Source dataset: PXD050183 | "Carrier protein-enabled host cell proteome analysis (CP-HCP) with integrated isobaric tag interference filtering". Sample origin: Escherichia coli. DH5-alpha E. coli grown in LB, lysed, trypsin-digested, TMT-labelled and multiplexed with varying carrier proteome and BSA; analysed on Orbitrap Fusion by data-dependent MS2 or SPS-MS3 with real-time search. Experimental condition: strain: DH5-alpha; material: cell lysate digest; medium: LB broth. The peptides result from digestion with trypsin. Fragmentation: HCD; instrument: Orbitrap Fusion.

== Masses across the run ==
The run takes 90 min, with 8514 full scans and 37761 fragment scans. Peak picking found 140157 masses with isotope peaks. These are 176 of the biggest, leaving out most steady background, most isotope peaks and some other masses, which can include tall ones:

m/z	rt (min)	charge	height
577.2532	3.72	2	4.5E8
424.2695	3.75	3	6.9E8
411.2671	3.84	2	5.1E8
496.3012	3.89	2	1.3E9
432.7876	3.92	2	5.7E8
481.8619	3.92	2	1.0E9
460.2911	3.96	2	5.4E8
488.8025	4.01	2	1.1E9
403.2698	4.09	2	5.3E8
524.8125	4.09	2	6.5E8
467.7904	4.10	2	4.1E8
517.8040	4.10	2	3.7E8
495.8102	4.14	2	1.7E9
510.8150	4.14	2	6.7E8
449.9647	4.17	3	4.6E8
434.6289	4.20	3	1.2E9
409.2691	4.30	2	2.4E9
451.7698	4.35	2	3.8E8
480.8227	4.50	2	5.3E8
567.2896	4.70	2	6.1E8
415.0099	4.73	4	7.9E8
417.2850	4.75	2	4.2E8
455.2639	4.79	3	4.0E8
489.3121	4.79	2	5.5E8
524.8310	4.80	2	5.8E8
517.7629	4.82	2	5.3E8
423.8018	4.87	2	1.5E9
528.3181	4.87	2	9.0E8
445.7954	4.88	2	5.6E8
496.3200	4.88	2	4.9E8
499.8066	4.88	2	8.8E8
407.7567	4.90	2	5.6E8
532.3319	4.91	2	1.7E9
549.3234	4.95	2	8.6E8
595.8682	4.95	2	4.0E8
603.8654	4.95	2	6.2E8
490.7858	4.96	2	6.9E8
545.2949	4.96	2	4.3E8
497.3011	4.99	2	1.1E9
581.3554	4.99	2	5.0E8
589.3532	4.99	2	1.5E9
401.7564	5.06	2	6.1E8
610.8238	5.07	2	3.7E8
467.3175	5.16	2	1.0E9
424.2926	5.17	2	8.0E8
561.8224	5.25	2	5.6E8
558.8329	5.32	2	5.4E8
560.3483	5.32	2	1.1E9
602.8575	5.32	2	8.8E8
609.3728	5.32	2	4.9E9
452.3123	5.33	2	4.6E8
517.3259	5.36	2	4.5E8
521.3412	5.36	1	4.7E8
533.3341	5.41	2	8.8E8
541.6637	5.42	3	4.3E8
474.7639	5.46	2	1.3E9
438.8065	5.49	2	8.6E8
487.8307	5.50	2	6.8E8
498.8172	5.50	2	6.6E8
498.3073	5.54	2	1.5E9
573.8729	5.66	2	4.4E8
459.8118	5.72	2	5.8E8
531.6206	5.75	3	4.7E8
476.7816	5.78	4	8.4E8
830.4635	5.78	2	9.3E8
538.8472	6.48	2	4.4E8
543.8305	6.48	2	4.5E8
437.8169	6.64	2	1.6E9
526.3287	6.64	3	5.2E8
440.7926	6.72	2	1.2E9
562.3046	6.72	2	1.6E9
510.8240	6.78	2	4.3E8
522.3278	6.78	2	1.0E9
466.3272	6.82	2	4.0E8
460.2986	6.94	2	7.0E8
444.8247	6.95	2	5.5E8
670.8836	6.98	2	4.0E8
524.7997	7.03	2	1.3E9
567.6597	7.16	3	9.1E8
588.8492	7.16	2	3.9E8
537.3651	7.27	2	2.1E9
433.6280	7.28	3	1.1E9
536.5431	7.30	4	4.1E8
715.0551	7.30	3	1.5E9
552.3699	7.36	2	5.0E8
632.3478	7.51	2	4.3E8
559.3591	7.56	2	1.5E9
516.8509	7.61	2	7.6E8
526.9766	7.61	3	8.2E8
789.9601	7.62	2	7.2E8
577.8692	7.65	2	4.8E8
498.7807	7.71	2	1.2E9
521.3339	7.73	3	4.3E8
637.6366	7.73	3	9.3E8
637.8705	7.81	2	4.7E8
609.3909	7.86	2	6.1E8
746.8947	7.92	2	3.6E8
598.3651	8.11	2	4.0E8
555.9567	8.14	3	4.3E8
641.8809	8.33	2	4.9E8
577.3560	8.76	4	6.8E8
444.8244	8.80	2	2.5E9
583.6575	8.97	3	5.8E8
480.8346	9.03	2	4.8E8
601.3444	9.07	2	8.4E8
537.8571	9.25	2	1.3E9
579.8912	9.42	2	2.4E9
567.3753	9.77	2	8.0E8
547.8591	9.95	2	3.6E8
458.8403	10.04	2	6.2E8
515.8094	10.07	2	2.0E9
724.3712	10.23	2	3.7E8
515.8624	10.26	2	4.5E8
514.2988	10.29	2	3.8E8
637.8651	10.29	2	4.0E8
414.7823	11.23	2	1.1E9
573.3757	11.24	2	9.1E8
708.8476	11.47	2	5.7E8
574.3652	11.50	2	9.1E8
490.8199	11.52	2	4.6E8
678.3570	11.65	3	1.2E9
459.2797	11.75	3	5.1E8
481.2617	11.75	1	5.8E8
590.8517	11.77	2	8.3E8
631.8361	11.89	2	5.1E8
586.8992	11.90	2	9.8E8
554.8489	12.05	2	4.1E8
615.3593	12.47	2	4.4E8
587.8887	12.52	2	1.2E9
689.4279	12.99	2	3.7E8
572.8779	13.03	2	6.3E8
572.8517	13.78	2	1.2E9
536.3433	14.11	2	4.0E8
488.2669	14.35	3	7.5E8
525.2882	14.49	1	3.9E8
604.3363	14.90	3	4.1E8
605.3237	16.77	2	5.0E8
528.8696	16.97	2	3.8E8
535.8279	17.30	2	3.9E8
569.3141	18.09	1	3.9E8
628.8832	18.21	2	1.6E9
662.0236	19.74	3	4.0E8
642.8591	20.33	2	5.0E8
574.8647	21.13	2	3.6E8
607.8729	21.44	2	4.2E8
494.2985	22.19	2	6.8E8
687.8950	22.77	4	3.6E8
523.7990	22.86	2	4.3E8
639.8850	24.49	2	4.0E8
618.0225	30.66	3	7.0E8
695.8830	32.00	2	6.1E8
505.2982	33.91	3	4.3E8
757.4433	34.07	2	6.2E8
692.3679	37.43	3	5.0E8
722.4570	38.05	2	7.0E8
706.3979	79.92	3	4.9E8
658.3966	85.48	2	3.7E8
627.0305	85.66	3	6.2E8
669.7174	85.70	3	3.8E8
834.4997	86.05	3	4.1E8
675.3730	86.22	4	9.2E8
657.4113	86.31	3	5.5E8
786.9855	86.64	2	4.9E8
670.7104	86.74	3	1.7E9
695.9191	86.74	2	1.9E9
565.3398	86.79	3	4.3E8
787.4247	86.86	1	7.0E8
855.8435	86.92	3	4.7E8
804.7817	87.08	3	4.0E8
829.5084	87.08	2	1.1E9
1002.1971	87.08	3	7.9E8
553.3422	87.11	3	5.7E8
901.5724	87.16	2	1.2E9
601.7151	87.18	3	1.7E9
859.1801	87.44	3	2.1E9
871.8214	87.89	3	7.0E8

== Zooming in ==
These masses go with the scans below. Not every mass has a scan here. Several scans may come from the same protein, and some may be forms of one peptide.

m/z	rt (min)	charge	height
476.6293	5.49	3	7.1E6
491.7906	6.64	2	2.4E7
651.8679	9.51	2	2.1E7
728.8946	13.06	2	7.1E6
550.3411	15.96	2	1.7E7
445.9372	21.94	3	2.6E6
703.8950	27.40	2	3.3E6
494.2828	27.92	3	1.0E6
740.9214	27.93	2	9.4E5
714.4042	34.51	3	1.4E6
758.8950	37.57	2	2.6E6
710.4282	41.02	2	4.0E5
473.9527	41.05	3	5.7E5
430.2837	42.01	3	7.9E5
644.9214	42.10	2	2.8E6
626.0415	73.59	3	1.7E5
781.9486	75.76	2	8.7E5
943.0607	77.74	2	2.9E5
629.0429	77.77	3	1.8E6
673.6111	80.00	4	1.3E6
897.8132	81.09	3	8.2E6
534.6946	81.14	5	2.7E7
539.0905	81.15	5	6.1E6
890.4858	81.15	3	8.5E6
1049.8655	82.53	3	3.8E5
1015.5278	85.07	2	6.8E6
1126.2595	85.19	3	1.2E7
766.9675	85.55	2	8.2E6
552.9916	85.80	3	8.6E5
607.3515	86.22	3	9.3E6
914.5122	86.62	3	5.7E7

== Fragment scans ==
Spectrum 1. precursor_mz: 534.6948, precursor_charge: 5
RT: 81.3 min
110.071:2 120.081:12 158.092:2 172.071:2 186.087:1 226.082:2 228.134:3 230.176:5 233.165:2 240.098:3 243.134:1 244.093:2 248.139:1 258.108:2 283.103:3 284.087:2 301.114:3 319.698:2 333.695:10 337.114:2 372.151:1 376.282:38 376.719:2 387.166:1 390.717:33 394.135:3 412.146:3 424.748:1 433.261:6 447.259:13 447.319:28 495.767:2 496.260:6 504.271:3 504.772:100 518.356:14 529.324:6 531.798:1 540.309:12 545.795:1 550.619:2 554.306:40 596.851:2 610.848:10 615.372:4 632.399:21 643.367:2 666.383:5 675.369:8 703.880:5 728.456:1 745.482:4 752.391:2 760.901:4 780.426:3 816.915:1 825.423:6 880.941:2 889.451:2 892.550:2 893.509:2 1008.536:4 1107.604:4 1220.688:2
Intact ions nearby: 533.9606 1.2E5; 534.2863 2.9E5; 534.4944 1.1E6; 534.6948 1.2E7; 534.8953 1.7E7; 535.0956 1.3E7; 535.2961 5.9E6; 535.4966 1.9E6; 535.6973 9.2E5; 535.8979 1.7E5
Possible identities:
1. [TMT6plex]-LGEHNIDVLEGNEQFINAAK[TMT6plex] (firm, 99%)
Ion assignments:
110.071 immonium H
120.081 immonium F
158.092 internal NA-CO
172.071 internal GN
186.087 internal NA
226.082 internal NE-H2O
228.134 internal NI
240.098 internal EQ-H2O
243.134 internal LE
244.093 internal NE
258.108 internal EQ
283.103 internal EGN-H2O
301.114 internal EGN
333.695 b4^2
372.151 internal NEQ
376.282 y1
390.717 b5^2
447.259 b6^2
447.319 y2
495.767 b7-H2O^2
496.260 b7-NH3^2
504.772 b7^2
518.356 y3
529.324 b3
545.795 b8-NH3^2
554.306 b8^2
610.848 b9^2
615.372 y4-NH3
632.399 y4
666.383 b4
675.369 b10^2
703.880 b11^2
728.456 y5-NH3
745.482 y5
752.391 b12-NH3^2
760.901 b12^2
780.426 b5
816.915 b13-NH3^2
825.423 b13^2
880.941 b14-NH3^2
889.451 b14^2
892.550 y6
893.509 b6
1008.536 b7
1107.604 b8
1220.688 b9

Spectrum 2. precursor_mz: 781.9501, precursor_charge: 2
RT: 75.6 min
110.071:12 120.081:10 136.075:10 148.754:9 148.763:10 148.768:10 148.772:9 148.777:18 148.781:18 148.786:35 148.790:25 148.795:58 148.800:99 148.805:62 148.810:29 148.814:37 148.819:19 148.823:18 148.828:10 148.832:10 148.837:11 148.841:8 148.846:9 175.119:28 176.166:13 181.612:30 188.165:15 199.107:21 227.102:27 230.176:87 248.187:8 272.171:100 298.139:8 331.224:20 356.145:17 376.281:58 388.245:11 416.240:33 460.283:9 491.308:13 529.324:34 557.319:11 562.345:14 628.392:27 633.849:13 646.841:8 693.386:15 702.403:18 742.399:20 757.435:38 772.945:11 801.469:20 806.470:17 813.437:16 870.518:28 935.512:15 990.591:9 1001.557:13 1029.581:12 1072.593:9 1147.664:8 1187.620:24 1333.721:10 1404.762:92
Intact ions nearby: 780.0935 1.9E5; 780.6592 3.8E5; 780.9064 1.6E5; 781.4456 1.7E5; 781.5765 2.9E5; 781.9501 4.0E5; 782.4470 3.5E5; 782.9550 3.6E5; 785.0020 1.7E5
Possible identities:
1. [TMT6plex]-GELVELMADK[TMT6plex] (firm, 99%)
Ion assignments:
376.281 y1
388.245 a2
416.240 b2
491.308 y2
529.324 b3
562.345 y3
628.392 b4
693.386 y4
757.435 b5
772.945 precursor-H2O^2
806.470 y5
870.518 b6
935.512 y6
1001.557 b7
1072.593 b8
1147.664 y8
1187.620 b9

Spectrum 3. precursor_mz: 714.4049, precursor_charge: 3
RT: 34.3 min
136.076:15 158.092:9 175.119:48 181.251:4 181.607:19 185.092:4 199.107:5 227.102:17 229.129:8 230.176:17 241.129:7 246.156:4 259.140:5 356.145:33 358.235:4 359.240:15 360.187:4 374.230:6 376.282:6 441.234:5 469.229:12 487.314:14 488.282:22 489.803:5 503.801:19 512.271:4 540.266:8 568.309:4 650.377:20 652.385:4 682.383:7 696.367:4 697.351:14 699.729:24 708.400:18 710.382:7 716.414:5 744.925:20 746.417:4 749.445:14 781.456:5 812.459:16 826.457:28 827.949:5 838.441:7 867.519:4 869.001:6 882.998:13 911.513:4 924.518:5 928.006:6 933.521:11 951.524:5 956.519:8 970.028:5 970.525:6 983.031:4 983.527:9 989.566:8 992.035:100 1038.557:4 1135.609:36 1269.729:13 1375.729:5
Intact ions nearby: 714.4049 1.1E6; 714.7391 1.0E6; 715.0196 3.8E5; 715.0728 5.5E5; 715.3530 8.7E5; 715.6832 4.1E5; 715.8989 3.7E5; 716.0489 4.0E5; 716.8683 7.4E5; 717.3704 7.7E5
Possible identities:
1. [TMT6plex]-GSLYVTRPSLQGYITTR (firm, 99%)
Ion assignments:
136.076 immonium Y
158.092 y1-NH3
175.119 y1
185.092 internal PS
259.140 y2-NH3
360.187 y3-NH3
374.230 b2
487.314 b3
503.801 b7^2
568.309 y10^2
650.377 b4
652.385 b10^2
708.400 precursor-H2O^3
710.382 y6
716.414 b11^2
744.925 b12^2
746.417 y13^2
749.445 b5
826.457 b13^2
827.949 y14^2
838.441 y7
882.998 b14^2
924.518 b15-H2O^2
928.006 y16^2
933.521 b15^2
951.524 y8
989.566 b7-NH3
1038.557 y9
1135.609 y10
1375.729 y12-NH3

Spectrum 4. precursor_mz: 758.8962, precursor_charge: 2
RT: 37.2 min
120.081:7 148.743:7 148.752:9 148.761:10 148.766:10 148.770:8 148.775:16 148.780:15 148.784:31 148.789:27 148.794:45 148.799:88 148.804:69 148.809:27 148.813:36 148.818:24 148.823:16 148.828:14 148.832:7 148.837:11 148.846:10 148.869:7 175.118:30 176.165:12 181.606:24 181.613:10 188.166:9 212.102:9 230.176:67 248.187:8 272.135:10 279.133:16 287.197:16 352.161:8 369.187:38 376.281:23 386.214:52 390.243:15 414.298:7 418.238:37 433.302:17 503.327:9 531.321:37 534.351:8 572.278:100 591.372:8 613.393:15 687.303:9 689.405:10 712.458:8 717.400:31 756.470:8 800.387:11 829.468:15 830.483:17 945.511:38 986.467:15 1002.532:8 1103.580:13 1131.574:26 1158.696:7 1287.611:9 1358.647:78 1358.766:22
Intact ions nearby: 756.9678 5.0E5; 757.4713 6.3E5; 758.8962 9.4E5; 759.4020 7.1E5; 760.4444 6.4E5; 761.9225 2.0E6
Possible identities:
1. [TMT6plex]-GMLWIDGEPNR (firm, 99%)
Ion assignments:
175.118 y1
272.135 y2-NH3
287.197 b1
369.187 y3-NH3
386.214 y3
390.243 a2
418.238 b2
503.327 a3
531.321 b3
572.278 y5
687.303 y6
689.405 a4
717.400 b4
800.387 y7
830.483 b5
945.511 b6
986.467 y8
1002.532 b7
1103.580 a8
1131.574 b8

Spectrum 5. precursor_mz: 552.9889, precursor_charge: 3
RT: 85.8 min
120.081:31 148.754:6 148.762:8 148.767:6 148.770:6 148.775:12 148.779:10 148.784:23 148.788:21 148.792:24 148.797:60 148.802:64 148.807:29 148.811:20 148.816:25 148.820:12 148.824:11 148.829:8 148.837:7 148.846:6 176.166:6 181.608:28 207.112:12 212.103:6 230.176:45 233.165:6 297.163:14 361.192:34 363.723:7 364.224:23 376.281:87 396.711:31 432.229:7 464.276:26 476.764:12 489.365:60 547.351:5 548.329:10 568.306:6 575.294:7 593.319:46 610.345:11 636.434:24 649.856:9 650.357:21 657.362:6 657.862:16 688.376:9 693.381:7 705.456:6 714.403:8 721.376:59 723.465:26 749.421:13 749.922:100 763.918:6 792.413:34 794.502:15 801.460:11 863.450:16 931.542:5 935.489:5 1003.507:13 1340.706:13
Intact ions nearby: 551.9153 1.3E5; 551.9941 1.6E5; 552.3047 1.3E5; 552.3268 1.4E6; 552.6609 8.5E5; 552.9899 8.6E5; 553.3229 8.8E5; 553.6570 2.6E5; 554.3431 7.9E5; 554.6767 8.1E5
Possible identities:
1. [TMT6plex]-SFEQAAASFLK[TMT6plex] (firm, 99%)
Ion assignments:
120.081 immonium F
376.281 y1
464.276 b2
489.365 y2
593.319 b3
636.434 y3
693.381 a4
705.456 y4-H2O
721.376 b4
723.465 y4
792.413 b5
794.502 y5
863.450 b6
1003.507 b8-H2O

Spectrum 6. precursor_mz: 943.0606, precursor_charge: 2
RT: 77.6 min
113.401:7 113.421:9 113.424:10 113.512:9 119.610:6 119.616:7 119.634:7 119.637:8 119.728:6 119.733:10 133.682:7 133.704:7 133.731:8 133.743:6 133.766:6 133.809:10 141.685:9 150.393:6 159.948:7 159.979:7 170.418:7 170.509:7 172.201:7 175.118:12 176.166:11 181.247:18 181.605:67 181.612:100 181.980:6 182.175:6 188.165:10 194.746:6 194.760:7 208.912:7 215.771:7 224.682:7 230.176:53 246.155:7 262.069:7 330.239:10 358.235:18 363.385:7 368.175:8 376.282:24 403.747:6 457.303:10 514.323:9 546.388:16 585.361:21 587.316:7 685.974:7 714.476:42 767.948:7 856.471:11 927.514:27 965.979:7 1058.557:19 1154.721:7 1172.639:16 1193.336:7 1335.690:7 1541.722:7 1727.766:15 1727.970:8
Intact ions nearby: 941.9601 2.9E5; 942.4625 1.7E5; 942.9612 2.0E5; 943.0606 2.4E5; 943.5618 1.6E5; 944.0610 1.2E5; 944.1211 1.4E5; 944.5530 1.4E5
Possible identities:
1. [TMT6plex]-GAVGAAEAAMIPAGLK[TMT6plex] (firm, 99%)
Ion assignments:
330.239 a2
358.235 b2
376.282 y1
457.303 b3
514.323 b4
546.388 y3
585.361 b5
714.476 y5
856.471 b8
927.514 b9
1058.557 b10

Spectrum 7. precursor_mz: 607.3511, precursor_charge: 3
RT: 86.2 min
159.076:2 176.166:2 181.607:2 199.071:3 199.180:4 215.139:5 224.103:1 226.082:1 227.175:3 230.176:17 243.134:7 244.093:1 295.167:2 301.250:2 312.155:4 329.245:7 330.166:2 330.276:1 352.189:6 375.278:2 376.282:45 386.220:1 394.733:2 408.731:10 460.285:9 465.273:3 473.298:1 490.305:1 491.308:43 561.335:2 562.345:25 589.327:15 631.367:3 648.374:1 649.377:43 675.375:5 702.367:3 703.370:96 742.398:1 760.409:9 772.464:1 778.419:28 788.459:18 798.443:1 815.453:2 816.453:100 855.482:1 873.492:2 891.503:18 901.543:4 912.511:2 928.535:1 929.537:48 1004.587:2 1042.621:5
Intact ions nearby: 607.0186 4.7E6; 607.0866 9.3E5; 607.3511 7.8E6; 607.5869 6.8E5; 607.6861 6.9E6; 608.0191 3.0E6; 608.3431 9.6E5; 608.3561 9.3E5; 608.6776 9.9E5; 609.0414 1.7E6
Possible identities:
1. [TMT6plex]-VMENLLLESADK[TMT6plex] (firm, 99%)
Ion assignments:
159.076 internal SA
199.180 internal LL-CO
215.139 internal LE-CO
226.082 internal EN-H2O
227.175 internal LL
243.134 internal LE
244.093 internal EN
301.250 a1
312.155 internal LES-H2O
329.245 b1
330.166 internal LES
376.282 y1
460.285 b2
473.298 y2-H2O
491.308 y2
561.335 a3
562.345 y3
589.327 b3
631.367 y4-H2O
649.377 y4
675.375 a4
703.370 b4
760.409 y5-H2O
778.419 y5
788.459 a5
798.443 b5-H2O
816.453 b5
873.492 y6-H2O
891.503 y6
901.543 a6
912.511 b6-NH3
929.537 b6
1004.587 y7
1042.621 b7

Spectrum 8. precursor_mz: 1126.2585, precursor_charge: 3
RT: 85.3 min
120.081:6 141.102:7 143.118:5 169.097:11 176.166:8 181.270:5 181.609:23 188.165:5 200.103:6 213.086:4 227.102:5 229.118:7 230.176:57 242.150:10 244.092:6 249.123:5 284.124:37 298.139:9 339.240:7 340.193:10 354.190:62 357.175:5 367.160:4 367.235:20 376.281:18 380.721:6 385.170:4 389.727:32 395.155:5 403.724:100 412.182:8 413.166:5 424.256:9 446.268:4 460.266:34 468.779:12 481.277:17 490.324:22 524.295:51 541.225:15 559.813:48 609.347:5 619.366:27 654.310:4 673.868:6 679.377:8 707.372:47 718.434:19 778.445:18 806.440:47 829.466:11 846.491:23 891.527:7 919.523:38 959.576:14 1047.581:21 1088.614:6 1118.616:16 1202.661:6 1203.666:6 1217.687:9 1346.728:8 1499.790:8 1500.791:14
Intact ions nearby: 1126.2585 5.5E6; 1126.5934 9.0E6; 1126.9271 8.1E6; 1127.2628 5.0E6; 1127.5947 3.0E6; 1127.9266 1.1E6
Possible identities:
1. [TMT6plex]-HGGPEVLQAVEFTPADPAENEIQVENK[TMT6plex] (firm, 99%)
Ion assignments:
120.081 immonium F
141.102 internal PA-CO
169.097 internal PA
200.103 internal QA
213.086 internal DP
227.102 internal PE
229.118 internal EV
242.150 internal LQ
244.092 internal EN
249.123 internal FT
284.124 internal GPE
298.139 internal PAE
339.240 a1
354.190 b5^2
357.175 internal NEI
367.235 b1
376.281 y1
385.170 internal TPAD
403.724 b6^2
412.182 internal PAEN
413.166 internal DPAE
424.256 b2
460.266 b7^2
481.277 b3
490.324 y2
524.295 b8^2
541.225 internal PAENE
559.813 b9^2
609.347 b10^2
619.366 y3
654.310 internal PAENEI
673.868 b11^2
679.377 a5
707.372 b5
718.434 y4
778.445 a6
806.440 b6
829.466 y5-NH3
846.491 y5
891.527 a7
919.523 b7
959.576 y6
1047.581 b8
1088.614 y7
1118.616 b9
1202.661 y8
1203.666 y8+i
1217.687 b10
1346.728 b11
1499.790 y11
1500.791 y11+i

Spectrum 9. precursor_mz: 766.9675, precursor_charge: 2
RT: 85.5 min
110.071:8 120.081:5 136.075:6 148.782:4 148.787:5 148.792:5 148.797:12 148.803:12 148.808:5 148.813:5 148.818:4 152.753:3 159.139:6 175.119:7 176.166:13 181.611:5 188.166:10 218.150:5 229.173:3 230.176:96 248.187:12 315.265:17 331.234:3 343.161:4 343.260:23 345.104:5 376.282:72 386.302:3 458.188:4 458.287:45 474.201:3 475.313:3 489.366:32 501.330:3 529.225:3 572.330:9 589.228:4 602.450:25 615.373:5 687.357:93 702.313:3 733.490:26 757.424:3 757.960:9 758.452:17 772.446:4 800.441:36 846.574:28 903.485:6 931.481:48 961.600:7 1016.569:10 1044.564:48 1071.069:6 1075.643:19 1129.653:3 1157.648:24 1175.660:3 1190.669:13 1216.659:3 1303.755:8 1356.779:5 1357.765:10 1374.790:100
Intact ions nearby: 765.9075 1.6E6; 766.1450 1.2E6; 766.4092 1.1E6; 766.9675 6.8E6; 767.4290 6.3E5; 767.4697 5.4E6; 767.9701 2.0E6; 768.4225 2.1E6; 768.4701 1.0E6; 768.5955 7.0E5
Possible identities:
1. [TMT6plex]-LDNDIMLIK[TMT6plex] (firm, 99%)
Ion assignments:
315.265 a1
343.161 internal NDI
343.260 b1
345.104 internal DND
376.282 y1
458.287 b2
474.201 internal NDIM
489.366 y2
572.330 b3
602.450 y3
687.357 b4
733.490 y4
757.960 precursor-H2O^2
758.452 precursor-NH3^2
772.446 a5
800.441 b5
846.574 y5
903.485 a6
931.481 b6
961.600 y6
1016.569 a7
1044.564 b7
1075.643 y7
1129.653 a8
1157.648 b8
1190.669 y8

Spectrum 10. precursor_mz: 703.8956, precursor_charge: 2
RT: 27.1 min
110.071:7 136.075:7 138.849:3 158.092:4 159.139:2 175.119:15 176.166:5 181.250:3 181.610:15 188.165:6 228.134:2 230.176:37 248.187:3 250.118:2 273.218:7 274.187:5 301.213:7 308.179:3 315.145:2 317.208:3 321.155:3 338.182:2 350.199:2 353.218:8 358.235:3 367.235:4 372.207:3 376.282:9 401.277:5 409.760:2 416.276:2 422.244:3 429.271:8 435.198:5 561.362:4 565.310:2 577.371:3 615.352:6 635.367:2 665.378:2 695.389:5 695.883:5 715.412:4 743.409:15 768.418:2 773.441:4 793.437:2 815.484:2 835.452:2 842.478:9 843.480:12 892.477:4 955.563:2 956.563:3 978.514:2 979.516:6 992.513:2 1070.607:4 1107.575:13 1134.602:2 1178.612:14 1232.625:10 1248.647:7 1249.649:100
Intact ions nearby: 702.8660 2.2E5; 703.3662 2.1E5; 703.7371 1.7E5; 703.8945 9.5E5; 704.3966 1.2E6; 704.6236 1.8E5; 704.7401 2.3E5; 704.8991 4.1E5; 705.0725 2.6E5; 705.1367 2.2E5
Possible identities:
1. [TMT6plex]-AGAWQVINYR (firm, 99%)
Ion assignments:
136.075 immonium Y
158.092 y1-NH3
175.119 y1
273.218 a1
301.213 b1
315.145 internal GAW
321.155 y2-NH3
338.182 y2
358.235 b2
401.277 a3
429.271 b3
435.198 y3-NH3
565.310 y4
615.352 b4
695.389 precursor-NH3^2
715.412 a5
743.409 b5
842.478 b6
955.563 b7
978.514 y7

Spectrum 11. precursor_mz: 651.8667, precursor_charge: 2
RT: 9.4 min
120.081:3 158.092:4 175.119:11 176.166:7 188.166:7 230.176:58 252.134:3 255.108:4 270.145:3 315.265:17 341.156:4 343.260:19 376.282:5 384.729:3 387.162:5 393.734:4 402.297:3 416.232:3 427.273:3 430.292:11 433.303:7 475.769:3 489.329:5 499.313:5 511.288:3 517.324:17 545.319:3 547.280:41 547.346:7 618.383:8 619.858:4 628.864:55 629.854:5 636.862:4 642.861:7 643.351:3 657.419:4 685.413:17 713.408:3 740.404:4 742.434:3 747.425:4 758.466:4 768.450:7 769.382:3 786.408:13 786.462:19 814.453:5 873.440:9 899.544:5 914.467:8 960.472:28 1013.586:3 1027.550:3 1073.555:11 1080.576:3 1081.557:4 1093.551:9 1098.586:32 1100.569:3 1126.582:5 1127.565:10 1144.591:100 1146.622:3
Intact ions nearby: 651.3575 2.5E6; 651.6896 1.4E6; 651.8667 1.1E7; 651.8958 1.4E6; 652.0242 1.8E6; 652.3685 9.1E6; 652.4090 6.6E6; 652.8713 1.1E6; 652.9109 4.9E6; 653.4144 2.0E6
Possible identities:
1. [TMT6plex]-LSSPATLNS[Formyl]R (good, 90%)
Ion assignments:
158.092 y1-NH3
175.119 y1
252.134 internal PAT-H2O
270.145 internal PAT
315.265 a1
343.260 b1
387.162 y3-NH3
402.297 a2
430.292 b2
489.329 a3
499.313 b3-H2O
517.324 b3
642.861 precursor-H2O^2
643.351 precursor-NH3^2
657.419 a5
685.413 b5
758.466 a6
768.450 b6-H2O
769.382 y7-NH3
786.408 y7
786.462 b6
873.440 y8
899.544 b7
960.472 y9
1013.586 b8

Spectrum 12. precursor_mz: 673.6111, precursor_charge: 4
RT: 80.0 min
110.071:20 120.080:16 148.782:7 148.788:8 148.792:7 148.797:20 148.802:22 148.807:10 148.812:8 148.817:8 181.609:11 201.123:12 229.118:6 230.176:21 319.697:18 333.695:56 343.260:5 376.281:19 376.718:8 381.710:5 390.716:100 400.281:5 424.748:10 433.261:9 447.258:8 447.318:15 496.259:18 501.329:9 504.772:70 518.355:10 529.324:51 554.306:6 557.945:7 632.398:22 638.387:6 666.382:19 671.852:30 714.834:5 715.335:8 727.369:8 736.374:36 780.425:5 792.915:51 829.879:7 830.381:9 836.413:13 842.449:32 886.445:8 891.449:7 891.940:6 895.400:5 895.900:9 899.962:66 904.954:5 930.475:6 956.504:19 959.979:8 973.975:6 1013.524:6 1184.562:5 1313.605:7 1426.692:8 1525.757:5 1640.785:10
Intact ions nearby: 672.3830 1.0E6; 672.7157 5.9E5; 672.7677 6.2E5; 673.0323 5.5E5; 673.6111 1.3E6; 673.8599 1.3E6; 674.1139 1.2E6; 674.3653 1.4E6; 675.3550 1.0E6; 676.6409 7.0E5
Compared with scan 1, the neutral mass is about 21.98 Da heavier. Recurring here: scan 1's b5^2, b6^2, b7^2, b8^2, y1, y2, y3 and y4. Shifted by that mass, divided by the ion's charge: scan 1's b13^2 to 836.413.
Possible identities:
1. [TMT6plex]-LGEHNIDVLEGNEQFINAAK[TMT6plex] with a sodium ion in place of a proton (+21.982 Da) (unlocalised) (good, 90%)
Ion assignments:
110.071 immonium H
120.080 immonium F
201.123 internal ID-CO
229.118 internal ID
333.695 b4^2
343.260 b1
376.281 y1
381.710 b5-H2O^2
390.716 b5^2
400.281 b2
447.258 b6^2
447.318 y2
496.259 b7-NH3^2
501.329 a3
504.772 b7^2
518.355 y3
529.324 b3
554.306 b8^2
632.398 y4
638.387 a4
666.382 b4
671.852 y10^2
727.369 y11-H2O^2
736.374 y11^2
780.425 b5
792.915 y12^2
836.413 b13^2
842.449 y13^2
891.449 b14-H2O^2
891.940 b14-NH3^2
899.962 y14^2
956.504 y15^2
973.975 b15^2
1013.524 y16^2

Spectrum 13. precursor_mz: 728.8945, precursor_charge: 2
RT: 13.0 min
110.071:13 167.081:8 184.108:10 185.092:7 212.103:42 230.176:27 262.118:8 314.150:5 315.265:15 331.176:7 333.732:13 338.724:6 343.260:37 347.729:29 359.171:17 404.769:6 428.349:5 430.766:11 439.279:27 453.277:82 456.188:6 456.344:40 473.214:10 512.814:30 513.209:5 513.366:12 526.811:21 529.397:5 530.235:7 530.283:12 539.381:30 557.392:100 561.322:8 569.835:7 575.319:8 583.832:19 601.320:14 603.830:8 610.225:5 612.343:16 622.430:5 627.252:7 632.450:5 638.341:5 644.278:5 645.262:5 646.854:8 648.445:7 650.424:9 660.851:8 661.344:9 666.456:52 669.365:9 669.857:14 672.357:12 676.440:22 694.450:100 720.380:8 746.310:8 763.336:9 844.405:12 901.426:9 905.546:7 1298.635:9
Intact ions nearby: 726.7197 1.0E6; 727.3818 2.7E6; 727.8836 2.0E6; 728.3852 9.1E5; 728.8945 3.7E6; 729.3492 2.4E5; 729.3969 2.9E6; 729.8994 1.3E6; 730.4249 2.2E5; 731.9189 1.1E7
Possible identities:
1. [TMT6plex]-IITHPNFNGNT (firm, 99%)
Ion assignments:
110.071 immonium H
184.108 internal PN-CO
212.103 internal PN
262.118 internal NF
315.265 a1
343.260 b1
359.171 internal PNF
428.349 a2
453.277 b6^2
456.344 b2
473.214 internal PNFN
526.811 b7^2
529.397 a3
530.235 internal PNFNG
539.381 b3-H2O
557.392 b3
575.319 b8-NH3^2
583.832 b8^2
603.830 b9-NH3^2
612.343 b9^2
660.851 b10-NH3^2
666.456 a4
669.365 b10^2
676.440 b4-H2O
694.450 b4
720.380 precursor-NH3^2
746.310 y7-NH3
763.336 y7
905.546 b6

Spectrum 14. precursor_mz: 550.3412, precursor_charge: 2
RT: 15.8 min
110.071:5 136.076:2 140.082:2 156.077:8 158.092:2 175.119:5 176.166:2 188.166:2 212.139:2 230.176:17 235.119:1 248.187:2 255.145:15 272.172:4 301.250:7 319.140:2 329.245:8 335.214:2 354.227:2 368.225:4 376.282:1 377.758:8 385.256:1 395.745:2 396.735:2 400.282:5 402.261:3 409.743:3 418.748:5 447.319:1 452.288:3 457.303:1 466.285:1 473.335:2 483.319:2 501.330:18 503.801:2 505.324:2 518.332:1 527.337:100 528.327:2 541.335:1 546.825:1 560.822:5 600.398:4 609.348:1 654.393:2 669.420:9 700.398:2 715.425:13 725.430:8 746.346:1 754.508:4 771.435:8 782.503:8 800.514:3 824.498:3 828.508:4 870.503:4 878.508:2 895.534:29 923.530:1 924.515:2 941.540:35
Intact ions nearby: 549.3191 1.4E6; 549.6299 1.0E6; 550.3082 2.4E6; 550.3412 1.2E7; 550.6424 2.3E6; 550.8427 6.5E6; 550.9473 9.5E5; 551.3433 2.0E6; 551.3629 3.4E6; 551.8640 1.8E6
Possible identities:
1. [TMT6plex]-VATVS[Formyl]LPR (good, 90%)
Ion assignments:
158.092 y1-NH3
175.119 y1
255.145 y2-NH3
272.172 y2
301.250 a1
329.245 b1
368.225 y3-NH3
385.256 y3
400.282 b2
473.335 a3
483.319 b3-H2O
501.330 b3
541.335 precursor-H2O^2
600.398 b4
700.398 y6
715.425 b5
771.435 y7
800.514 a6
828.508 b6

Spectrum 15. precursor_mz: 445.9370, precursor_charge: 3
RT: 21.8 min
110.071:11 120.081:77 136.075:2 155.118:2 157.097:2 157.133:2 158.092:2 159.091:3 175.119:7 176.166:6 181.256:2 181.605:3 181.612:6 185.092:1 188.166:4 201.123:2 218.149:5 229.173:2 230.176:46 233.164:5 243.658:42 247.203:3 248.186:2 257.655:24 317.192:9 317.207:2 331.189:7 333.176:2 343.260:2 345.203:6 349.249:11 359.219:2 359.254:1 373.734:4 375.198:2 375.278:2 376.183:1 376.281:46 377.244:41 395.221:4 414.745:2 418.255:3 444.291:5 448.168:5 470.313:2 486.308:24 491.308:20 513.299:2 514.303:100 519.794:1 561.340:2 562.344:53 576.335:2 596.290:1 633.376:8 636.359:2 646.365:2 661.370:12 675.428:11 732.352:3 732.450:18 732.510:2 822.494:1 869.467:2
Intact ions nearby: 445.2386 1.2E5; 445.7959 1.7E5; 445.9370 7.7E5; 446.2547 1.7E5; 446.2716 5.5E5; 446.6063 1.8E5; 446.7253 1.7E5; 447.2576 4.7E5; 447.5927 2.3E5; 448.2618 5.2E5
Possible identities:
1. [TMT6plex]-FHFIADK[TMT6plex] (firm, 98%)
Ion assignments:
110.071 immonium H
120.081 immonium F
257.655 b2^2
331.189 b3^2
349.249 a1
359.254 y1-NH3
376.281 y1
377.244 b1
486.308 a2
491.308 y2
514.303 b2
562.344 y3
633.376 a3
661.370 b3
675.428 y4
822.494 y5

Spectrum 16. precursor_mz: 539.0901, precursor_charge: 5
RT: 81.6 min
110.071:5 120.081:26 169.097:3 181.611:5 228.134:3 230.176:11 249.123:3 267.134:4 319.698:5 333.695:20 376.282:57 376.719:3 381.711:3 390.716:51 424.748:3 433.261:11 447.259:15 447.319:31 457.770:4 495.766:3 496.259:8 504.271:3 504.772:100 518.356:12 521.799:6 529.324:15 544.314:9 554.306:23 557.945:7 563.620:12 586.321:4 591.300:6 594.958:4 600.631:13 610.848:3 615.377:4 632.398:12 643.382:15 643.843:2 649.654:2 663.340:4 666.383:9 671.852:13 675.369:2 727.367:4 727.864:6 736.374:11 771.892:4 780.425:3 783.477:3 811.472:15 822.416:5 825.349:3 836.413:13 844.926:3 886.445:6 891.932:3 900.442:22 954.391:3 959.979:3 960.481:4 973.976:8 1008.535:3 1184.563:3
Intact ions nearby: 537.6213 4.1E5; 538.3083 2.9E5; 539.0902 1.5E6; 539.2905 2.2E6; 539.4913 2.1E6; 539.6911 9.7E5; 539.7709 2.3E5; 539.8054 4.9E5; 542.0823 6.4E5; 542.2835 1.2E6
Same neutral mass as scan 12, at another charge, but 2 min later. The peaks in common include that scan's b13^2, b15^2, y1, y2, y3, y4, y10^2 and y11^2.
Possible identities:
1. [TMT6plex]-LGEHNIDVLEGNEQFINAAK[TMT6plex] with a sodium ion in place of a proton (+21.982 Da) (unlocalised) (good, 90%)
Ion assignments:
110.071 immonium H
120.081 immonium F
228.134 internal NI
333.695 b4^2
376.282 y1
381.711 b5-H2O^2
390.716 b5^2
447.259 b6^2
447.319 y2
495.766 b7-H2O^2
496.259 b7-NH3^2
504.772 b7^2
518.356 y3
529.324 b3
554.306 b8^2
586.321 y8^2
610.848 b9^2
615.377 y4-NH3
632.398 y4
663.340 y10-NH3^2
666.383 b4
671.852 y10^2
675.369 b10^2
727.367 y11-H2O^2
727.864 y11-NH3^2
736.374 y11^2
780.425 b5
836.413 b13^2
891.932 b14-NH3^2
900.442 b14^2
973.976 b15^2
1008.535 b7

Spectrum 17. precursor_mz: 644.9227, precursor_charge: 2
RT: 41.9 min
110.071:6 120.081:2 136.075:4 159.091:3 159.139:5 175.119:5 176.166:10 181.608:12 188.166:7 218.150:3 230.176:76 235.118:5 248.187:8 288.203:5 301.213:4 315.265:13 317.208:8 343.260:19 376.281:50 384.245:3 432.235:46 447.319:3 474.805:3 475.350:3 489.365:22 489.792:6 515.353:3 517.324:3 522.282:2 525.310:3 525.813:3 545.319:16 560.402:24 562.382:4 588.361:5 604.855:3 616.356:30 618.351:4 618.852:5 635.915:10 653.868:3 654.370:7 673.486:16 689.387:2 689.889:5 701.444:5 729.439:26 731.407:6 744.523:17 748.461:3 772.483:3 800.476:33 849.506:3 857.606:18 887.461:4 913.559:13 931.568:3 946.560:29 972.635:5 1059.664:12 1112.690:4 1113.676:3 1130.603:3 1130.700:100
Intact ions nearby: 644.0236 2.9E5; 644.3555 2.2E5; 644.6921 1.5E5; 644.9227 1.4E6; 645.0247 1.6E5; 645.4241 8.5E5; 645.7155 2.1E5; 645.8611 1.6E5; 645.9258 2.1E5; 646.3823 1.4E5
Possible identities:
1. [TMT6plex]-SDLALALK[TMT6plex] (good, 95%)
Ion assignments:
317.208 b1
376.281 y1
432.235 b2
489.365 y2
517.324 a3
545.319 b3
560.402 y3
588.361 a4
616.356 b4
635.915 precursor-H2O^2
673.486 y4
701.444 a5
729.439 b5
744.523 y5
772.483 a6
800.476 b6
857.606 y6
913.559 b7
972.635 y7

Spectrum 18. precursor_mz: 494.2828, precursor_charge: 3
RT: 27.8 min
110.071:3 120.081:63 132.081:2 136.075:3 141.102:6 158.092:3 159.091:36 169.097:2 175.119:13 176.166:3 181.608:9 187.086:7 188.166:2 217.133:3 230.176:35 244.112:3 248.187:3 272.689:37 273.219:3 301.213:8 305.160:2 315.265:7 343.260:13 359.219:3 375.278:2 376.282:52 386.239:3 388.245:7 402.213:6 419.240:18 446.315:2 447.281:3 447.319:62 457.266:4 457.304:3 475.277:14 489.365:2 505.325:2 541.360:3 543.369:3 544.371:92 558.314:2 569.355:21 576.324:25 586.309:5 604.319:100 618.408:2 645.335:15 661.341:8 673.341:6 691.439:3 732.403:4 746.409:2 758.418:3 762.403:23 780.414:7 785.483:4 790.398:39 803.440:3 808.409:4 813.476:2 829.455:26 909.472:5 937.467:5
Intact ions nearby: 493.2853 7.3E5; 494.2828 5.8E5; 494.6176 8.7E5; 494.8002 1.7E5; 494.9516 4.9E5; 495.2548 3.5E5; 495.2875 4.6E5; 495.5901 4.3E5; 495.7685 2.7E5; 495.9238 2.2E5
Possible identities:
1. [TMT6plex]-ASSEWFPAK[TMT6plex] (firm, 99%)
Ion assignments:
120.081 immonium F
159.091 immonium W
272.689 y3^2
273.219 a1
301.213 b1
376.282 y1
388.245 b2
447.281 a3
447.319 y2
457.266 b3-H2O
475.277 b3
544.371 y3
576.324 a4
586.309 b4-H2O
604.319 b4
691.439 y4
762.403 a5
790.398 b5
909.472 a6
937.467 b6

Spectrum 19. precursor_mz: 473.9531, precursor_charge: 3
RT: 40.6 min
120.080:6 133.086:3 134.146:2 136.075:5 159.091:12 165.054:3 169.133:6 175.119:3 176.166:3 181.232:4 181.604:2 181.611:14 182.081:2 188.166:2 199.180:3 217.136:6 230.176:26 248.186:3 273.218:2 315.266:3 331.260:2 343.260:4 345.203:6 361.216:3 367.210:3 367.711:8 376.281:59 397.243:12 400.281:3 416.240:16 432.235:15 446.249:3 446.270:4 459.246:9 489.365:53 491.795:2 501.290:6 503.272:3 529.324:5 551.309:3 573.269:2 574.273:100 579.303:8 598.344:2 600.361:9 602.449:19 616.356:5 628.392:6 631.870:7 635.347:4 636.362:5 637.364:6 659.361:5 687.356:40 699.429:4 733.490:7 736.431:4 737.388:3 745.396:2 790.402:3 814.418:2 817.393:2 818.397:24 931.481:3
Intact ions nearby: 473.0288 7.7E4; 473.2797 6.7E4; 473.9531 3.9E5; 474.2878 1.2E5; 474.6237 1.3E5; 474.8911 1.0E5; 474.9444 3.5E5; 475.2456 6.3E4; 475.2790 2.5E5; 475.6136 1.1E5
Relative to scan 9, this peptide measures about 113.08 Da lighter. Shared peaks include that scan's y1, y2, y3 and y4. Shifted by that mass: that scan's b2 to 345.203 (b1 here), b3 to 459.246 (b2 here), b4 to 574.273 (b3 here), b5 to 687.356 (b4 here), b6 to 818.397 (b5 here).
Possible identities:
1. [TMT6plex]-DNDIMLIK[TMT6plex] (firm, 99%)
Ion assignments:
345.203 b1
376.281 y1
459.246 b2
489.365 y2
529.324 y7-H2O^2
574.273 b3
602.449 y3
659.361 a4
687.356 b4
733.490 y4
790.402 a5
818.397 b5
931.481 b6

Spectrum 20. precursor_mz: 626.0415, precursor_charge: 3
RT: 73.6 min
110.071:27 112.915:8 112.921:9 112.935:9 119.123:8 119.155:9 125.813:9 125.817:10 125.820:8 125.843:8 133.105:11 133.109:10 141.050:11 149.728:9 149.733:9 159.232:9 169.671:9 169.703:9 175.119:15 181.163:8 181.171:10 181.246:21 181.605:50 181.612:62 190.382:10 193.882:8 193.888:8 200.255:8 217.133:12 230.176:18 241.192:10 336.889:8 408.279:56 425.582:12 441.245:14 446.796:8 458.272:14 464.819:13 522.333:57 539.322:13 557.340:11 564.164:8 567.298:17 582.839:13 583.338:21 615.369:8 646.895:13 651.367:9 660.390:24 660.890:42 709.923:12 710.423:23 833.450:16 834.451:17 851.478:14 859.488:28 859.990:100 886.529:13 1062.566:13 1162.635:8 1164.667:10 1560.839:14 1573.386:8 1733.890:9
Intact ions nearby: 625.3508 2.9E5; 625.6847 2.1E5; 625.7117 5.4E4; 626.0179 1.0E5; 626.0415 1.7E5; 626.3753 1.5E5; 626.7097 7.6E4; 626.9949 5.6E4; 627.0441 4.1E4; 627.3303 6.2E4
Possible identities:
1. [TMT6plex]-LK[TMT6plex]DLDFEVPVSR (firm, 99%)
Ion assignments:
175.119 y1
408.279 b3^2
441.245 y4-NH3
458.272 y4
464.819 b4^2
522.333 b5^2
539.322 y5-H2O
557.340 y5
651.367 b7-H2O^2
660.390 b7^2
709.923 b8^2
833.450 y7
834.451 y7+i
851.478 b11^2

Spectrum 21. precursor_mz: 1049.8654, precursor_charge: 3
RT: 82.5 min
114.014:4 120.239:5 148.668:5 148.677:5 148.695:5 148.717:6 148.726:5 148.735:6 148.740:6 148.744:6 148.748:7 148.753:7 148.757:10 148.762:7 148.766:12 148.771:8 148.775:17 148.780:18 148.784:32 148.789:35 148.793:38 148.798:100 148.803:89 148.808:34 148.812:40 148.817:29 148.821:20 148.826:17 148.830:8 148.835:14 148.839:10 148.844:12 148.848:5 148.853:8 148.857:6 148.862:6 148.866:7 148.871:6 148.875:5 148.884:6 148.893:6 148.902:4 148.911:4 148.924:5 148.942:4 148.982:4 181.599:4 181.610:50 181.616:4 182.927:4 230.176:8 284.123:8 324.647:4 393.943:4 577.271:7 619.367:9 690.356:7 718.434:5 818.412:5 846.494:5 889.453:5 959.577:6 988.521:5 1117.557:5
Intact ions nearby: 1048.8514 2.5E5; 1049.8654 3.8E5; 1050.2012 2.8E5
Compared with scan 8, the neutral mass is about 229.18 Da lighter. Shared peaks include scan 8's y3, y4, y5 and y6. Shifted by that mass: scan 8's b6 to 577.271, b7 to 690.356, b8 to 818.412, b9 to 889.453, b10 to 988.521.
Possible identities:
1. HGGPEVLQAVEFTPADPAENEIQVENK[TMT6plex] (good, 90%)
Ion assignments:
577.271 b6
619.367 y3
690.356 b7
718.434 y4
818.412 b8
846.494 y5
889.453 b9
959.577 y6
988.521 b10
1117.557 b11

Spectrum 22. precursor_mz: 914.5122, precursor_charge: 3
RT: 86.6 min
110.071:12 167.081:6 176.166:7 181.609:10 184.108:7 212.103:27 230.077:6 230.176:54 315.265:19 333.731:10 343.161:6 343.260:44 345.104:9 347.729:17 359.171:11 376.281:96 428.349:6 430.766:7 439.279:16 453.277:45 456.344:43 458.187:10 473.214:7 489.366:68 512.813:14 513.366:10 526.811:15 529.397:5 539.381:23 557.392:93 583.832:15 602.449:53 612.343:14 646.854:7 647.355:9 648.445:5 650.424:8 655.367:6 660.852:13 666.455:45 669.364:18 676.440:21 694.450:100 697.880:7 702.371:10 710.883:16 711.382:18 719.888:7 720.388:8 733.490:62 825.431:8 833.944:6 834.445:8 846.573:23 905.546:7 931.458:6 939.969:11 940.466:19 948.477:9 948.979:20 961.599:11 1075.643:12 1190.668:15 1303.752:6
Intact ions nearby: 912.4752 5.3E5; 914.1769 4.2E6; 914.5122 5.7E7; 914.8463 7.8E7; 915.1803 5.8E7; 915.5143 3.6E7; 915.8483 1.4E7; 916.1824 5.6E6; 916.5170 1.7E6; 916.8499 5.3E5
Against scan 9, this peptide measures about 1208.59 Da heavier. Shared peaks include that scan's y1, y2, y3, y4, y5, y6, y7 and y8.
Possible identities:
1. [TMT6plex]-IITHPNFNGNTLDNDIMLIK[TMT6plex] (firm, 99%)
Ion assignments:
110.071 immonium H
184.108 internal PN-CO
212.103 internal PN
230.077 internal DN
315.265 a1
343.161 internal LDN
343.260 b1
345.104 internal DND
347.729 b4^2
359.171 internal PNF
376.281 y1
428.349 a2
453.277 b6^2
456.344 b2
458.187 internal LDND
473.214 internal PNFN
489.366 y2
526.811 b7^2
529.397 a3
539.381 b3-H2O
557.392 b3
583.832 b8^2
602.449 y3
612.343 b9^2
660.852 b10-NH3^2
666.455 a4
669.364 b10^2
676.440 b4-H2O
694.450 b4
710.883 b11-H2O^2
711.382 b11-NH3^2
719.888 b11^2
720.388 b11^2+i
733.490 y4
825.431 b13-NH3^2
833.944 b13^2
834.445 b13^2+i
846.573 y5
905.546 b6
939.969 b15-NH3^2
940.466 b15-NH3^2+i
948.477 b15^2
948.979 b15^2+i
961.599 y6
1075.643 y7
1190.668 y8
1303.752 y9

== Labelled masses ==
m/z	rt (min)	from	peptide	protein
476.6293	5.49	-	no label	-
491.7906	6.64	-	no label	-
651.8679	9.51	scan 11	[TMT6plex]-LSSPATLNS[Formyl]R	Trypsin (P00761) of Sus scrofa, a contaminant
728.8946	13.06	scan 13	[TMT6plex]-IITHPNFNGNT	Trypsin (P00761) of Sus scrofa, a contaminant
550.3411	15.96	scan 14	[TMT6plex]-VATVS[Formyl]LPR	Trypsin (P00761) of Sus scrofa, a contaminant
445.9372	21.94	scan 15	[TMT6plex]-FHFIADK[TMT6plex]	yjiA
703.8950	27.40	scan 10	[TMT6plex]-AGAWQVINYR	qorA
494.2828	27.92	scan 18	[TMT6plex]-ASSEWFPAK[TMT6plex]	exuT
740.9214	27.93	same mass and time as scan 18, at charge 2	[TMT6plex]-ASSEWFPAK[TMT6plex]	exuT
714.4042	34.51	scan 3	[TMT6plex]-GSLYVTRPSLQGYITTR	qorA
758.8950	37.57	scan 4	[TMT6plex]-GMLWIDGEPNR	yjiA
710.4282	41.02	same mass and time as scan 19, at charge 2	[TMT6plex]-DNDIMLIK[TMT6plex]	Trypsin (P00761) of Sus scrofa, a contaminant
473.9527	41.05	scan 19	[TMT6plex]-DNDIMLIK[TMT6plex]	Trypsin (P00761) of Sus scrofa, a contaminant
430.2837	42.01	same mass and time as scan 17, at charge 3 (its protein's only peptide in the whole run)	[TMT6plex]-SDLALALK[TMT6plex]	galT (rests on one peptide)
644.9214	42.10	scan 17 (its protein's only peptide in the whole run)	[TMT6plex]-SDLALALK[TMT6plex]	galT (rests on one peptide)
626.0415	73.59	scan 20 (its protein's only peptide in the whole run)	[TMT6plex]-LK[TMT6plex]DLDFEVPVSR	ypdB (rests on one peptide)
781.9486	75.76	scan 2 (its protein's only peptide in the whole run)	[TMT6plex]-GELVELMADK[TMT6plex]	yafC (rests on one peptide)
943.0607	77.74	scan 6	[TMT6plex]-GAVGAAEAAMIPAGLK[TMT6plex]	exuT
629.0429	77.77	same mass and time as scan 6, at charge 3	[TMT6plex]-GAVGAAEAAMIPAGLK[TMT6plex]	exuT
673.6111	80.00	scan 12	[TMT6plex]-LGEHNIDVLEGNEQFINAAK[TMT6plex] and a sodium ion in place of a proton (+21.982 Da), position not fixed by the fragments	Trypsin (P00761) of Sus scrofa, a contaminant
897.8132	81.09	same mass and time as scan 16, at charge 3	[TMT6plex]-LGEHNIDVLEGNEQFINAAK[TMT6plex] with a sodium ion in place of a proton (+21.982 Da); the site is not settled	Trypsin (P00761) of Sus scrofa, a contaminant
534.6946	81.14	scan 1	[TMT6plex]-LGEHNIDVLEGNEQFINAAK[TMT6plex]	Trypsin (P00761) of Sus scrofa, a contaminant
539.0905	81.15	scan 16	[TMT6plex]-LGEHNIDVLEGNEQFINAAK[TMT6plex], carrying a sodium ion in place of a proton (+21.982 Da) at an undetermined site	Trypsin (P00761) of Sus scrofa, a contaminant
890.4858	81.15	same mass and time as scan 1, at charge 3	[TMT6plex]-LGEHNIDVLEGNEQFINAAK[TMT6plex]	Trypsin (P00761) of Sus scrofa, a contaminant
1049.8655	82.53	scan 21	HGGPEVLQAVEFTPADPAENEIQVENK[TMT6plex]	qorA
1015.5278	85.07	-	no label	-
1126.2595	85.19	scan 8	[TMT6plex]-HGGPEVLQAVEFTPADPAENEIQVENK[TMT6plex]	qorA
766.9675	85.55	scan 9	[TMT6plex]-LDNDIMLIK[TMT6plex]	Trypsin (P00761) of Sus scrofa, a contaminant
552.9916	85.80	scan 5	[TMT6plex]-SFEQAAASFLK[TMT6plex]	qorA
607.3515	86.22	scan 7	[TMT6plex]-VMENLLLESADK[TMT6plex]	yjiA
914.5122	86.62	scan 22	[TMT6plex]-IITHPNFNGNTLDNDIMLIK[TMT6plex]	Trypsin (P00761) of Sus scrofa, a contaminant

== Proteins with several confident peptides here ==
- Scans 1, 9, 11, 12, 13, 14, 16, 19 and 22: 7 peptides of Trypsin (P00761, Sus scrofa), a common contaminant. These scans cover residues 58-115 of its 231 residues.
- Scans 3, 5, 8, 10 and 21: 4 peptides of Quinone oxidoreductase 1 (qorA, P28304). These scans cover residues 10-36, 114-124, 184-193 and 257-273 of its 327 residues.
- Scans 4, 7 and 15: 3 peptides of Zinc chaperone YjiA (yjiA, P24203). These scans cover residues 214-220, 243-254 and 260-270 of its 318 residues.
- Scans 6 and 18: 2 peptides of Hexuronate transporter (exuT, P0AA79). These scans cover residues 106-130 of its 432 residues.